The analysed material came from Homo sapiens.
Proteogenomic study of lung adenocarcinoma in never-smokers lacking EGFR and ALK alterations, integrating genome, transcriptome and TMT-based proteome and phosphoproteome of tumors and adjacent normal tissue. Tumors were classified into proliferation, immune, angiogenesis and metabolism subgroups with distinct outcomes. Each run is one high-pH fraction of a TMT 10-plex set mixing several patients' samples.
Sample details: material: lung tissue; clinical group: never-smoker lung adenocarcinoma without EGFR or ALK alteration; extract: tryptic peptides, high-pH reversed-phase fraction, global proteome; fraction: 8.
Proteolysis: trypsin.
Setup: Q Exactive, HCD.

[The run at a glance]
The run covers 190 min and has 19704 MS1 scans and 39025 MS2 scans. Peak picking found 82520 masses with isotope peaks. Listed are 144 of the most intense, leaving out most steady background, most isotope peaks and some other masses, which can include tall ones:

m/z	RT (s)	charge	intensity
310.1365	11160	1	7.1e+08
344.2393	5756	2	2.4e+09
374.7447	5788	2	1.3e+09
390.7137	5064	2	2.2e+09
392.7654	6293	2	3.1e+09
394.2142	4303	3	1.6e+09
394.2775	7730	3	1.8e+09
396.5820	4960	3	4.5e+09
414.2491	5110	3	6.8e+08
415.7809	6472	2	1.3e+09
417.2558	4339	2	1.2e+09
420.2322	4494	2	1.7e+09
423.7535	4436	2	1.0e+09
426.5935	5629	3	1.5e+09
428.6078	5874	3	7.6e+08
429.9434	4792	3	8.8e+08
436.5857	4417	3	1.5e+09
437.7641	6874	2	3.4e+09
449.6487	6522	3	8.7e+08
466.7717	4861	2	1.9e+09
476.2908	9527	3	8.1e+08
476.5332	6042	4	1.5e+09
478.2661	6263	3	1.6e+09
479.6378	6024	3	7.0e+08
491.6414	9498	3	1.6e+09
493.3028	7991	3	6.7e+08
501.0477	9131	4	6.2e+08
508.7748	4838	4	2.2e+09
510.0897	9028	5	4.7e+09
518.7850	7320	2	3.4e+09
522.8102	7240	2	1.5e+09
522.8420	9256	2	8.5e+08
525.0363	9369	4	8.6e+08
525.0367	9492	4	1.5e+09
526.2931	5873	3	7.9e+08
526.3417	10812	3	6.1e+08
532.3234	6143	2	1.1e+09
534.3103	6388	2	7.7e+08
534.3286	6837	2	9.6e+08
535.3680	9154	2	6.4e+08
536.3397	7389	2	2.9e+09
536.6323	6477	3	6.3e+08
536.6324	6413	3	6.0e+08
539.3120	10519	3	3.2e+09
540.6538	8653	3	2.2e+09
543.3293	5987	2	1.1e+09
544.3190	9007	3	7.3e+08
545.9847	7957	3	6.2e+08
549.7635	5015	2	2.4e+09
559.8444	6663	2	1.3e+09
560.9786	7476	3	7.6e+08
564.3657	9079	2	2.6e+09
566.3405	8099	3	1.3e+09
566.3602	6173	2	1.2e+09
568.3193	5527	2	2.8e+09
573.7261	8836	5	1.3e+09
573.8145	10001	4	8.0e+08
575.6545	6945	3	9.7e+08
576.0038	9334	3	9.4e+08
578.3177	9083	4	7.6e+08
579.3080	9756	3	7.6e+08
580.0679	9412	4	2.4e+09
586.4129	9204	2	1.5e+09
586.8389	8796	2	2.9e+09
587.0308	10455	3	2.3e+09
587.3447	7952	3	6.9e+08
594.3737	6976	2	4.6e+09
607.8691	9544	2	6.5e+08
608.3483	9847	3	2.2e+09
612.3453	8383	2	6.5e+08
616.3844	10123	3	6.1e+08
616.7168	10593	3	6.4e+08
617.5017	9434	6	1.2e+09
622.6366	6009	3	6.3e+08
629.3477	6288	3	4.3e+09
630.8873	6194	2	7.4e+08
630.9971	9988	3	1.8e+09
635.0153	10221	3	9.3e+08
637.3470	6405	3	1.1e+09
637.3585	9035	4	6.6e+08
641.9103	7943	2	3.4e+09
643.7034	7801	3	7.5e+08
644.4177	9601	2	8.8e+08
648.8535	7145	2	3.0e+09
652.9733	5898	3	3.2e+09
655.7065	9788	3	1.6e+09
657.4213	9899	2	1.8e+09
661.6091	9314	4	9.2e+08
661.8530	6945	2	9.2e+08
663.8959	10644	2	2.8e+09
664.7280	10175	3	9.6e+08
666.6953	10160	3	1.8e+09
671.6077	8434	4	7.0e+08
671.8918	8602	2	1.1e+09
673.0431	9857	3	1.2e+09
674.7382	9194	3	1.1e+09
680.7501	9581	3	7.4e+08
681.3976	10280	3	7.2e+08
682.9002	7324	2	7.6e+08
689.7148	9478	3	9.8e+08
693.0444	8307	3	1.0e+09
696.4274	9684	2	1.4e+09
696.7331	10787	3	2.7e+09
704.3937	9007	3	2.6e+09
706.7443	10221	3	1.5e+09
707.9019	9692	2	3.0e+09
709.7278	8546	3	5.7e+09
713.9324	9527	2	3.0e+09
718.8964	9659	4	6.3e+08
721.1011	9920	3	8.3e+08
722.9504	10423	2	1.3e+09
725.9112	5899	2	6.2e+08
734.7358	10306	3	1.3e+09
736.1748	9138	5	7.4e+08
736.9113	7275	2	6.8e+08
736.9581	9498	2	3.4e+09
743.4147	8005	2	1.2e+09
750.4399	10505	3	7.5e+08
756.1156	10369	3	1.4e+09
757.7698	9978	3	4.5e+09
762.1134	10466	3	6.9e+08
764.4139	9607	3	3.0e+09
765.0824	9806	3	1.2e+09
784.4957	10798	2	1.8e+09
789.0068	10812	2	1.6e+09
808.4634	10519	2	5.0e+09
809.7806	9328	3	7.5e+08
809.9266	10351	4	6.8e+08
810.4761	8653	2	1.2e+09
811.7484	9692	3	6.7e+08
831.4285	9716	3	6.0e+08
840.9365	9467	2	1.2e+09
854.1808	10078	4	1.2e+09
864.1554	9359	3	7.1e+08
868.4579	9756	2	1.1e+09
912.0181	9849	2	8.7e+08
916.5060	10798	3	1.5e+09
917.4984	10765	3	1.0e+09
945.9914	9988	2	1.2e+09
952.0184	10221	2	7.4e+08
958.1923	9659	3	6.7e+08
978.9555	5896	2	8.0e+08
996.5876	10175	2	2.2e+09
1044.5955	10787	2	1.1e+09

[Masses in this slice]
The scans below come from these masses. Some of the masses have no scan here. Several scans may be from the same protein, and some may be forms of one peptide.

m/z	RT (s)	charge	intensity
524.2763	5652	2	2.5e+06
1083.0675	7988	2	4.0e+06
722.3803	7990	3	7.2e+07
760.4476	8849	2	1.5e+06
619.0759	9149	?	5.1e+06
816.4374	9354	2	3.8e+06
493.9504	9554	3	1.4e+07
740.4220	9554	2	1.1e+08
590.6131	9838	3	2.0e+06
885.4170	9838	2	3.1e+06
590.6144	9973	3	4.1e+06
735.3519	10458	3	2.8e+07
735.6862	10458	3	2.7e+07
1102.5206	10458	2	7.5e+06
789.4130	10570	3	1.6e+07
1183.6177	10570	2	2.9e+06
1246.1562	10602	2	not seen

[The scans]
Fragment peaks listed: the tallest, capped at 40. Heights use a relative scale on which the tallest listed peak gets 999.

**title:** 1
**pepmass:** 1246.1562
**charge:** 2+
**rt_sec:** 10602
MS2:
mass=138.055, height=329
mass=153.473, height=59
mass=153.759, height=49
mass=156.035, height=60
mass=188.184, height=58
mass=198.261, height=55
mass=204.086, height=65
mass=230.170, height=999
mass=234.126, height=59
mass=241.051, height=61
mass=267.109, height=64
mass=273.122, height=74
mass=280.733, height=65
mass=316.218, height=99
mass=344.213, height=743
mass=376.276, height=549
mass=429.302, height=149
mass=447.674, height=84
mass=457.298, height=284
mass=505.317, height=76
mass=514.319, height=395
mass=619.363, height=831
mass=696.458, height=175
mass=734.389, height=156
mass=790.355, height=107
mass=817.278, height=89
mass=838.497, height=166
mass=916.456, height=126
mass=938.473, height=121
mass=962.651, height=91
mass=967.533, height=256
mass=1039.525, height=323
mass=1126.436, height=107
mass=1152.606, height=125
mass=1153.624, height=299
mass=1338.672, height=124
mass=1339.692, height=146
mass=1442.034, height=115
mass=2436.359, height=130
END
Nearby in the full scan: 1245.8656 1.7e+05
Matches:
1. (tmt)-NLGPINEWWITGFDGGEK(tmt), probability 0.99
Identified fragments: 376.276 y1 | 505.317 y2 | 619.363 y4 | 734.389 y5 | 938.473 y7 | 1039.525 y8 | 1152.606 y9 | 1338.672 y10 | 344.213 b1 | 457.298 b2 | 514.319 b3 | 838.497 b6 | 967.533 b7 | 1153.624 b8 | 1339.692 b9 | 316.218 a1 | 429.302 a2 | 230.170 tag ion

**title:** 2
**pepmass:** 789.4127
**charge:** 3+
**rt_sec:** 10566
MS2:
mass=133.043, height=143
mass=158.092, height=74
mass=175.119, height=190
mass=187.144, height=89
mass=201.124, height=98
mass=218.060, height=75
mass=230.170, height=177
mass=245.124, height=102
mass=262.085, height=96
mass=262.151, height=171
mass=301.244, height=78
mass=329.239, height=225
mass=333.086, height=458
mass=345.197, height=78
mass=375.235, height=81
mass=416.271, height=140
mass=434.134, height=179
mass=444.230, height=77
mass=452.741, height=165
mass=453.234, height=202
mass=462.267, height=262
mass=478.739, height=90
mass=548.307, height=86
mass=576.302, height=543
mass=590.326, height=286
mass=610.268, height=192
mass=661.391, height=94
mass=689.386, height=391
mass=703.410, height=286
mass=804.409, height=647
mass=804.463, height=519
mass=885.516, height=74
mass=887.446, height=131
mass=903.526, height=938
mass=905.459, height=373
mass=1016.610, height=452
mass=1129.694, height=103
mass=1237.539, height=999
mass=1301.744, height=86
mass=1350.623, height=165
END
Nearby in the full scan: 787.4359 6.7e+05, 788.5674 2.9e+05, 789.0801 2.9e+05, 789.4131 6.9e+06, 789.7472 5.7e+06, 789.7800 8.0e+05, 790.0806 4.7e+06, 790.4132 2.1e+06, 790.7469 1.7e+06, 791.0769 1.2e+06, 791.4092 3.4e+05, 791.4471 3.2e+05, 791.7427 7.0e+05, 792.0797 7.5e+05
Matches:
1. (tmt)-VSC(cam)LDTC(cam)GDLLVTLQSLSR, probability 0.99
Identified fragments: 175.119 y1 | 262.151 y2 | 375.235 y3 | 462.267 y4 | 590.326 y5 | 703.410 y6 | 804.463 y7 | 903.526 y8 | 1016.610 y9 | 1129.694 y10 | 1301.744 y12 | 329.239 b1 | 416.271 b2 | 576.302 b3 | 689.386 b4 | 804.409 b5 | 905.459 b6 | 1237.539 b9 | 1350.623 b10 | 158.092 y1-NH3 | 245.124 y2-NH3 | 885.516 y8-H2O | 887.446 b6-H2O | 301.244 a1 | 548.307 a3 | 661.391 a4 | 201.124 int(VT) | 218.060 int(C(cam)G) | 262.085 int(TC(cam)) | 333.086 int(C(cam)GD) | 434.134 int(DTC(cam)G) | 133.043 C(cam) immonium | 230.170 tag ion

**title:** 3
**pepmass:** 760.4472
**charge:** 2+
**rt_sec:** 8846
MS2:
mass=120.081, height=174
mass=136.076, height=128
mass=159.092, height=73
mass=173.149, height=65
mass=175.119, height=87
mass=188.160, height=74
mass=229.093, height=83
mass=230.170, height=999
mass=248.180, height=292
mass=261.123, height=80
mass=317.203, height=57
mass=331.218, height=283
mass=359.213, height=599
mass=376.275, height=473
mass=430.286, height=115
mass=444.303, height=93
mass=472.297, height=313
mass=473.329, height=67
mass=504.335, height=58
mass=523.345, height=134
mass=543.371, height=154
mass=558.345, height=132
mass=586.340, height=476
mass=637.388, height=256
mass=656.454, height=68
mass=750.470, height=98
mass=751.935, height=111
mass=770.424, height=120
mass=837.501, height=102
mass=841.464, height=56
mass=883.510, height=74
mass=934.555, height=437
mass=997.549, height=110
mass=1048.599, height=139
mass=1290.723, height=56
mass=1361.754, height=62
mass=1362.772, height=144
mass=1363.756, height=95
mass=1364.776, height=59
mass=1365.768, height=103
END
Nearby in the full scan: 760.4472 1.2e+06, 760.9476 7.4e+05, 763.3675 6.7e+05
Matches:
1. (tmt)-ELNPSLNFK(tmt), probability 0.99
Identified fragments: 376.275 y1 | 523.345 y2 | 637.388 y3 | 750.470 y4 | 837.501 y5 | 934.555 y6 | 1048.599 y7 | 359.213 b1 | 472.297 b2 | 586.340 b3 | 770.424 b5 | 883.510 b6 | 997.549 b7 | 331.218 a1 | 444.303 a2 | 558.345 a3 | 751.935 prec-NH3++ | 120.081 F immonium | 230.170 tag ion

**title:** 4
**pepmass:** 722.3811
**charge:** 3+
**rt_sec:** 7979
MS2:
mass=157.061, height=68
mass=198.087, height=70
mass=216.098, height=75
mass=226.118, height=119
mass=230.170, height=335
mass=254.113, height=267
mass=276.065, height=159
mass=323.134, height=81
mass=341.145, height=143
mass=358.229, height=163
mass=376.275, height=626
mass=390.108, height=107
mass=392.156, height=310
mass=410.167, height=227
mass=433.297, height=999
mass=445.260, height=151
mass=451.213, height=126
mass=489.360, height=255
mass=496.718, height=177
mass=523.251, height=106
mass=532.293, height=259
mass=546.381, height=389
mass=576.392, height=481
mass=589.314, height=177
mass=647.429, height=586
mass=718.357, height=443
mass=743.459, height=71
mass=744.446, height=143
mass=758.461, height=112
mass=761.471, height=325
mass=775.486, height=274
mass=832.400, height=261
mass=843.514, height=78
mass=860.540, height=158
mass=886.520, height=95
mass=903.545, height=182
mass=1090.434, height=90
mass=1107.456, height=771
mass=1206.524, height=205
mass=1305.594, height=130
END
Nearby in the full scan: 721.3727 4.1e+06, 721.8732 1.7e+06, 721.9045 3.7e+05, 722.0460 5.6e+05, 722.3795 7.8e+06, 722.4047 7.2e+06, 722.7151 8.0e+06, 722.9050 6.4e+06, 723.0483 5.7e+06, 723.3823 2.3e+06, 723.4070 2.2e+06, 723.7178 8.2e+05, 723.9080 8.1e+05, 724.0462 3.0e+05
Matches:
1. (tmt)-QSSGENC(cam)DVVVNTLGK(tmt), probability 0.99
Identified fragments: 376.275 y1 | 433.297 y2 | 546.381 y3 | 647.429 y4 | 761.471 y5 | 860.540 y6 | 358.229 b1 | 445.260 b2 | 532.293 b3 | 589.314 b4 | 718.357 b5 | 832.400 b6 | 1107.456 b8 | 1206.524 b9 | 1305.594 b10 | 743.459 y5-H2O | 744.446 y5-NH3 | 843.514 y6-NH3 | 1090.434 b8-NH3 | 198.087 int(NT-H2O) | 216.098 int(NT) | 276.065 int(C(cam)D) | 390.108 int(NC(cam)D) | 230.170 tag ion

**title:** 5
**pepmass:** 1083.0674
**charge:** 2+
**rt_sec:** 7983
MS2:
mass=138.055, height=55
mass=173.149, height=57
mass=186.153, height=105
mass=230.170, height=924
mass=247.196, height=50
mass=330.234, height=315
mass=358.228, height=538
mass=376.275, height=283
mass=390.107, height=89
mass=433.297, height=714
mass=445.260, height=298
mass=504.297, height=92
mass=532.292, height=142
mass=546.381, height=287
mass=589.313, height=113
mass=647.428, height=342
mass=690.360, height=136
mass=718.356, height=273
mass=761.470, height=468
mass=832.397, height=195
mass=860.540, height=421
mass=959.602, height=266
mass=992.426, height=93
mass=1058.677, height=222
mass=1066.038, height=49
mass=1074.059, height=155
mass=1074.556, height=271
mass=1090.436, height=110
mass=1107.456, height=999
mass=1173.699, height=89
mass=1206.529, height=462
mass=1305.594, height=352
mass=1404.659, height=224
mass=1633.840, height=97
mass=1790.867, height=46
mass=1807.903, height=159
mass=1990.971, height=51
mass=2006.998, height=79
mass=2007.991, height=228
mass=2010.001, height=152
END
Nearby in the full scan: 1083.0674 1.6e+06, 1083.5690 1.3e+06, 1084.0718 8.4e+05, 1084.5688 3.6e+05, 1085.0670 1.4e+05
Same neutral mass as scan 4, in a different charge state and at about the same time. The peaks in common include that scan's b9, b10, y1, y2, y3, y4, y5 and y6.
Matches:
1. (tmt)-QSSGENC(cam)DVVVNTLGK(tmt), probability 0.99
Identified fragments: 376.275 y1 | 433.297 y2 | 546.381 y3 | 647.428 y4 | 761.470 y5 | 860.540 y6 | 959.602 y7 | 1058.677 y8 | 1173.699 y9 | 1633.840 y13 | 1807.903 y15 | 358.228 b1 | 445.260 b2 | 532.292 b3 | 589.313 b4 | 718.356 b5 | 832.397 b6 | 992.426 b7 | 1107.456 b8 | 1206.529 b9 | 1305.594 b10 | 1404.659 b11 | 1790.867 y15-NH3 | 1090.436 b8-NH3 | 330.234 a1 | 504.297 a3 | 690.360 a5 | 1074.059 prec-H2O++ | 1074.556 prec-NH3++ | 390.107 int(NC(cam)D) | 230.170 tag ion

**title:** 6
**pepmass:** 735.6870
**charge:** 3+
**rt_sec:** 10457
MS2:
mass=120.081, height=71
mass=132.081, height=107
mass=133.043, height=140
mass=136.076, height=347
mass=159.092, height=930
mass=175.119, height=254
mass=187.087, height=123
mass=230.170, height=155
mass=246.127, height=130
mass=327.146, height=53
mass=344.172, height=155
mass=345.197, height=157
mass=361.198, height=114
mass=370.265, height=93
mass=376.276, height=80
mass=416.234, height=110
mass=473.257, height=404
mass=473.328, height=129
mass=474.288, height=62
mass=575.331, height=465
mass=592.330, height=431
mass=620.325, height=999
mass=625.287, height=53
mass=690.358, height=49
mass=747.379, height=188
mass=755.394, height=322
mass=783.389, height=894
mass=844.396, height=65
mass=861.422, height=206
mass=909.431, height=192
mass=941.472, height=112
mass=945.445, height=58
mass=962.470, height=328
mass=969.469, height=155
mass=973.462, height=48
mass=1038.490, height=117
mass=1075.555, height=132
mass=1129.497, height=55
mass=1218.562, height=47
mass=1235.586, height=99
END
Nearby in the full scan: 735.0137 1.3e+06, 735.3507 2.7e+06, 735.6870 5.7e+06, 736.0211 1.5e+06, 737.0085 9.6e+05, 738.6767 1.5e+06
Matches:
1. (tmt)-DAGFYWC(cam)LTNGDTLWR selected as M+1, probability 0.99
Identified fragments: 175.119 y1 | 361.198 y2 | 474.288 y3 | 575.331 y4 | 690.358 y5 | 747.379 y6 | 861.422 y7 | 962.470 y8 | 1075.555 y9 | 1235.586 y10 | 345.197 b1 | 416.234 b2 | 473.257 b3 | 620.325 b4 | 783.389 b5 | 969.469 b6 | 1129.497 b7 | 344.172 y2-NH3 | 844.396 y7-NH3 | 945.445 y8-NH3 | 1218.562 y10-NH3 | 592.330 a4 | 755.394 a5 | 941.472 a6 | 120.081 F immonium | 133.043 C(cam) immonium | 136.076 Y immonium | 159.092 W immonium | 230.170 tag ion

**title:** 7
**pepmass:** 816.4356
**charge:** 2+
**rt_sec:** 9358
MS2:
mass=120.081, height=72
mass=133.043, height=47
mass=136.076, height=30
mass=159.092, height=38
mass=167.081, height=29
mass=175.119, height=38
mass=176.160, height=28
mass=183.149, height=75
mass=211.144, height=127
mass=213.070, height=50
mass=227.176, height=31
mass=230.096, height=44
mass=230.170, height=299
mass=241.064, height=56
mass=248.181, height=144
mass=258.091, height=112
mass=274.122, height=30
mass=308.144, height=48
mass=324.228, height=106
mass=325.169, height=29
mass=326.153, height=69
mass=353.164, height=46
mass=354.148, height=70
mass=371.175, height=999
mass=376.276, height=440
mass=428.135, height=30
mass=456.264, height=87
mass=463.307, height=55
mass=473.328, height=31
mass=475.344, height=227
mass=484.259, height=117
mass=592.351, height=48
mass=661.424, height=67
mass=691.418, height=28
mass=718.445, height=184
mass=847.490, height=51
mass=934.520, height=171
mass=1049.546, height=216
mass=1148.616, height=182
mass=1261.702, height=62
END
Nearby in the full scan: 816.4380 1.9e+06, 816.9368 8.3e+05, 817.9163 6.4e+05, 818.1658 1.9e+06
Matches:
1. C(cam)PLLVDSEGWVK(tmt), probability 0.99
Identified fragments: 376.276 y1 | 475.344 y2 | 661.424 y3 | 718.445 y4 | 847.490 y5 | 934.520 y6 | 1049.546 y7 | 1148.616 y8 | 1261.702 y9 | 258.091 b2 | 371.175 b3 | 484.259 b4 | 353.164 b3-H2O | 133.043 a1 | 230.096 a2 | 456.264 a4 | 183.149 int(PL-CO) | 211.144 int(PL) | 227.176 int(LL) | 324.228 int(PLL) | 159.092 W immonium | 230.170 tag ion

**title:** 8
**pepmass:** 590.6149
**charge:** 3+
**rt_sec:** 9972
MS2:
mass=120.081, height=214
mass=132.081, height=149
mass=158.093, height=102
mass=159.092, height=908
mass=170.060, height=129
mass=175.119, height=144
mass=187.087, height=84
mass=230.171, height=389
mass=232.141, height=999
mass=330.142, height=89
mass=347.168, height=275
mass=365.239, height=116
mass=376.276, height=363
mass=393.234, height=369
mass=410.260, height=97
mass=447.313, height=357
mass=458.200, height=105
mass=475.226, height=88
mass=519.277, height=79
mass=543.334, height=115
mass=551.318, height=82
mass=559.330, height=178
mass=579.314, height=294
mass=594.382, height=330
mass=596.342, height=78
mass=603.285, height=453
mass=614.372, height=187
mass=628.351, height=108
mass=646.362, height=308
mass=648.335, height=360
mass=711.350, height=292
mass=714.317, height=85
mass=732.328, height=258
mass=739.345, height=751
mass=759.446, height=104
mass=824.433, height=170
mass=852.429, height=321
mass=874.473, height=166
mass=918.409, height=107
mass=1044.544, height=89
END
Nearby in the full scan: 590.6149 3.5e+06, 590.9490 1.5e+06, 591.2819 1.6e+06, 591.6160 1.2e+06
Matches:
1. (tmt)-YWC(cam)LWEGAQN(deam)GR, probability 0.99
Identified fragments: 175.119 y1 | 232.141 y2 | 347.168 y3 | 475.226 y4 | 603.285 y6 | 732.328 y7 | 918.409 y8 | 393.234 b1 | 579.314 b2 | 739.345 b3 | 852.429 b4 | 158.093 y1-NH3 | 330.142 y3-NH3 | 458.200 y4-NH3 | 714.317 y7-H2O | 365.239 a1 | 551.318 a2 | 711.350 a3 | 824.433 a4 | 159.092 W immonium | 230.171 tag ion

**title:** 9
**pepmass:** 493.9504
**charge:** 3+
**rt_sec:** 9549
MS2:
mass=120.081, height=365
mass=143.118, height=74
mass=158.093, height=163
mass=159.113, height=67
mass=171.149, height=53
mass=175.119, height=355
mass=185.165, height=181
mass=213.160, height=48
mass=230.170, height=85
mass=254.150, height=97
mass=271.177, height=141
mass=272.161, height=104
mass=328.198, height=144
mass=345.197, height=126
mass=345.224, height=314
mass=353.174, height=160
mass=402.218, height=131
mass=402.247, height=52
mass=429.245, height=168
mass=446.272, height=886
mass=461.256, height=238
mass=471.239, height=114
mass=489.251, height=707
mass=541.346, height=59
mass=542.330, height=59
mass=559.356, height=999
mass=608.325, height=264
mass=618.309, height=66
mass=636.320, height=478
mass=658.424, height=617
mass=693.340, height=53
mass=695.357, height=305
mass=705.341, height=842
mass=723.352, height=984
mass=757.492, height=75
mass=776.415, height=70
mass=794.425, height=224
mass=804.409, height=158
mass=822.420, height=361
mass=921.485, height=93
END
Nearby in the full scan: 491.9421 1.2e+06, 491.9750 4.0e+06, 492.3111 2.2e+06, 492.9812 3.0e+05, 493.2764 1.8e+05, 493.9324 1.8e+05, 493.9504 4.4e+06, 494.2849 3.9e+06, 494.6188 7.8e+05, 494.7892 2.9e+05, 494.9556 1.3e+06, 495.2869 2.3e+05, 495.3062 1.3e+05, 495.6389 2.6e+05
Matches:
1. (tmt)-DGSFSVVITGLR, probability 0.99
Identified fragments: 175.119 y1 | 345.224 y3 | 446.272 y4 | 559.356 y5 | 658.424 y6 | 757.492 y7 | 345.197 b1 | 402.218 b2 | 489.251 b3 | 636.320 b4 | 723.352 b5 | 822.420 b6 | 921.485 b7 | 158.093 y1-NH3 | 271.177 y2-NH3 | 328.198 y3-NH3 | 429.245 y4-NH3 | 541.346 y5-H2O | 542.330 y5-NH3 | 471.239 b3-H2O | 618.309 b4-H2O | 705.341 b5-H2O | 804.409 b6-H2O | 461.256 a3 | 608.325 a4 | 695.357 a5 | 794.425 a6 | 185.165 int(VI-CO) | 213.160 int(VI) | 254.150 int(ITG-H2O) | 272.161 int(ITG) | 120.081 F immonium | 230.170 tag ion

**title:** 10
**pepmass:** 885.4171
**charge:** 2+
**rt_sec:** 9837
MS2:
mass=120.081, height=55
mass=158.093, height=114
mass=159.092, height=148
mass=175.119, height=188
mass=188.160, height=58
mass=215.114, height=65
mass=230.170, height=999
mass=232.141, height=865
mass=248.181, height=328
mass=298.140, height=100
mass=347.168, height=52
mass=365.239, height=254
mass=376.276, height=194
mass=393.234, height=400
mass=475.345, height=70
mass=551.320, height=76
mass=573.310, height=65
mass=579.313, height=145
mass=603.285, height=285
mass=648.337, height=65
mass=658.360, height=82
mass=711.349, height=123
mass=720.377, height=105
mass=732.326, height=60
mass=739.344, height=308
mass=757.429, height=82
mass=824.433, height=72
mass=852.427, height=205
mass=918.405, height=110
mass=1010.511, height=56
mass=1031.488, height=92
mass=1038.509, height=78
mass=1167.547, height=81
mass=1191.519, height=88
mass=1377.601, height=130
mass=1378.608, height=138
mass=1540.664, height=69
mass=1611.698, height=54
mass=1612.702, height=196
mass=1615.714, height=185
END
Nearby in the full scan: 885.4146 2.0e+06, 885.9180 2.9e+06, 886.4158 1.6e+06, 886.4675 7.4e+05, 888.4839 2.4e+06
Same neutral mass as scan 8, in a different charge state, but 2 min earlier. Recurring here: that scan's b3, b4, y1, y2, y3, y6, y7 and y8.
Matches:
1. (tmt)-YWC(cam)LWEGAQN(deam)GR, probability 0.99
Identified fragments: 175.119 y1 | 232.141 y2 | 347.168 y3 | 603.285 y6 | 732.326 y7 | 918.405 y8 | 1031.488 y9 | 1191.519 y10 | 1377.601 y11 | 393.234 b1 | 579.313 b2 | 739.344 b3 | 852.427 b4 | 1038.509 b5 | 1167.547 b6 | 158.093 y1-NH3 | 215.114 y2-NH3 | 365.239 a1 | 551.320 a2 | 711.349 a3 | 824.433 a4 | 1010.511 a5 | 159.092 W immonium | 230.170 tag ion | 1378.608 y11 isotope

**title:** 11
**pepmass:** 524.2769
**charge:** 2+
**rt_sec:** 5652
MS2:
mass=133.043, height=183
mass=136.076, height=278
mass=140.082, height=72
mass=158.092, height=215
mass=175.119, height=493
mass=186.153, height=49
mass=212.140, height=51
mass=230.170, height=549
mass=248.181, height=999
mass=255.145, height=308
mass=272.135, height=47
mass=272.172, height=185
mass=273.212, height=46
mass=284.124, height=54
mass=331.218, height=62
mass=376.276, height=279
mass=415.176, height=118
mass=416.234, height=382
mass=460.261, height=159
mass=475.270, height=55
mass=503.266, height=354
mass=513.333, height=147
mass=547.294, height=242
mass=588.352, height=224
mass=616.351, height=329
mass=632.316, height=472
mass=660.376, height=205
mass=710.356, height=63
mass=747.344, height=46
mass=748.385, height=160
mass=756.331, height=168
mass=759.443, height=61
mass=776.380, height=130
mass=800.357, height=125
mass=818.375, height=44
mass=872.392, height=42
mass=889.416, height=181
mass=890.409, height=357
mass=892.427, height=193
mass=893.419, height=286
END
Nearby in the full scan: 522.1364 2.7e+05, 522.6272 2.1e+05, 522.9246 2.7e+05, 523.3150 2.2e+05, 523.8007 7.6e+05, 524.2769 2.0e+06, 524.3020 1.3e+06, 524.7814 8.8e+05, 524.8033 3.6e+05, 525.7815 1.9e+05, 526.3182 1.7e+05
Matches:
1. (tmt)-ADSLC(cam)PR, probability 0.99
Identified fragments: 175.119 y1 | 272.172 y2 | 632.316 y5 | 747.344 y6 | 416.234 b2 | 503.266 b3 | 616.351 b4 | 776.380 b5 | 158.092 y1-NH3 | 255.145 y2-NH3 | 415.176 y3-NH3 | 273.212 a1 | 475.270 a3 | 588.352 a4 | 748.385 a5 | 133.043 C(cam) immonium | 230.170 tag ion

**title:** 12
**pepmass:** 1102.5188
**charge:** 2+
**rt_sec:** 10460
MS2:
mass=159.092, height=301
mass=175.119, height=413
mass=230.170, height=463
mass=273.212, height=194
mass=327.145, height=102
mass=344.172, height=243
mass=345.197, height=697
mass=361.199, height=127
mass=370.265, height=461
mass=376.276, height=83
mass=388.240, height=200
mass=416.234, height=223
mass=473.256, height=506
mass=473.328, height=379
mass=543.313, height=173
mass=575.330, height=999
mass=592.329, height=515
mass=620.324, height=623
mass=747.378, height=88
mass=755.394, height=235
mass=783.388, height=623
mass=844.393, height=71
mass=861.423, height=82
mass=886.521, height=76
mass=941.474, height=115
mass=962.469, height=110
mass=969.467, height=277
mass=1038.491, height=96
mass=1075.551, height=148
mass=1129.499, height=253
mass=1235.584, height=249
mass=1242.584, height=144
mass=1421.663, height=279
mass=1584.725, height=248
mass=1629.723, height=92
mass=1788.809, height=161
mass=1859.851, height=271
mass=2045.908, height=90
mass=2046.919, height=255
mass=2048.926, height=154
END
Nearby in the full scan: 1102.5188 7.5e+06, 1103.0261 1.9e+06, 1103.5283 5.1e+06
Matches:
1. (tmt)-DAGFYWC(cam)LTNGDTLWR, probability 0.90
Identified fragments: 175.119 y1 | 361.199 y2 | 575.330 y4 | 747.378 y6 | 861.423 y7 | 962.469 y8 | 1075.551 y9 | 1235.584 y10 | 1421.663 y11 | 1584.725 y12 | 1788.809 y14 | 1859.851 y15 | 345.197 b1 | 416.234 b2 | 473.256 b3 | 620.324 b4 | 783.388 b5 | 969.467 b6 | 1129.499 b7 | 1242.584 b8 | 1629.723 b12 | 344.172 y2-NH3 | 844.393 y7-NH3 | 388.240 a2 | 592.329 a4 | 755.394 a5 | 941.474 a6 | 159.092 W immonium | 230.170 tag ion

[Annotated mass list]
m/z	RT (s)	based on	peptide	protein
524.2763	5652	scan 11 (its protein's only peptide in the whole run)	(tmt)-ADSLC(cam)PR	SLC44A3 (rests on one peptide)
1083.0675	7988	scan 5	(tmt)-QSSGENC(cam)DVVVNTLGK(tmt)	PIGR
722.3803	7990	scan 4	(tmt)-QSSGENC(cam)DVVVNTLGK(tmt)	PIGR
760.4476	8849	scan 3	(tmt)-ELNPSLNFK(tmt)	CNOT1
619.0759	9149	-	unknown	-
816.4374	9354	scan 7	C(cam)PLLVDSEGWVK(tmt)	PIGR
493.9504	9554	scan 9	(tmt)-DGSFSVVITGLR	PIGR
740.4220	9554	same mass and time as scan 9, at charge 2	(tmt)-DGSFSVVITGLR	PIGR
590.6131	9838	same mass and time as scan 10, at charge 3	(tmt)-YWC(cam)LWEGAQN(deam)GR	PIGR
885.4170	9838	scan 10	(tmt)-YWC(cam)LWEGAQN(deam)GR	PIGR
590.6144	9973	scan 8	(tmt)-YWC(cam)LWEGAQN(deam)GR	PIGR
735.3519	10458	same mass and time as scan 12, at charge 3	(tmt)-DAGFYWC(cam)LTNGDTLWR	PIGR
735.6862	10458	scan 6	(tmt)-DAGFYWC(cam)LTNGDTLWR selected as M+1	PIGR
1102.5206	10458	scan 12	(tmt)-DAGFYWC(cam)LTNGDTLWR	PIGR
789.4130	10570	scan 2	(tmt)-VSC(cam)LDTC(cam)GDLLVTLQSLSR	NOMO2 (or a close relative)
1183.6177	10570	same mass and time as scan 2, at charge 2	(tmt)-VSC(cam)LDTC(cam)GDLLVTLQSLSR	NOMO2 (or a close relative)
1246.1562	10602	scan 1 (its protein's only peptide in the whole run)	(tmt)-NLGPINEWWITGFDGGEK(tmt)	DNMT1 (rests on one peptide)

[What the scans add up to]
- Scans 4, 5, 6, 7, 8, 9, 10 and 12: 5 peptides of Polymeric immunoglobulin receptor (PIGR, P01833). These scans cover residues 273-288, 305-316, 383-406 and 435-450 of its 764 residues.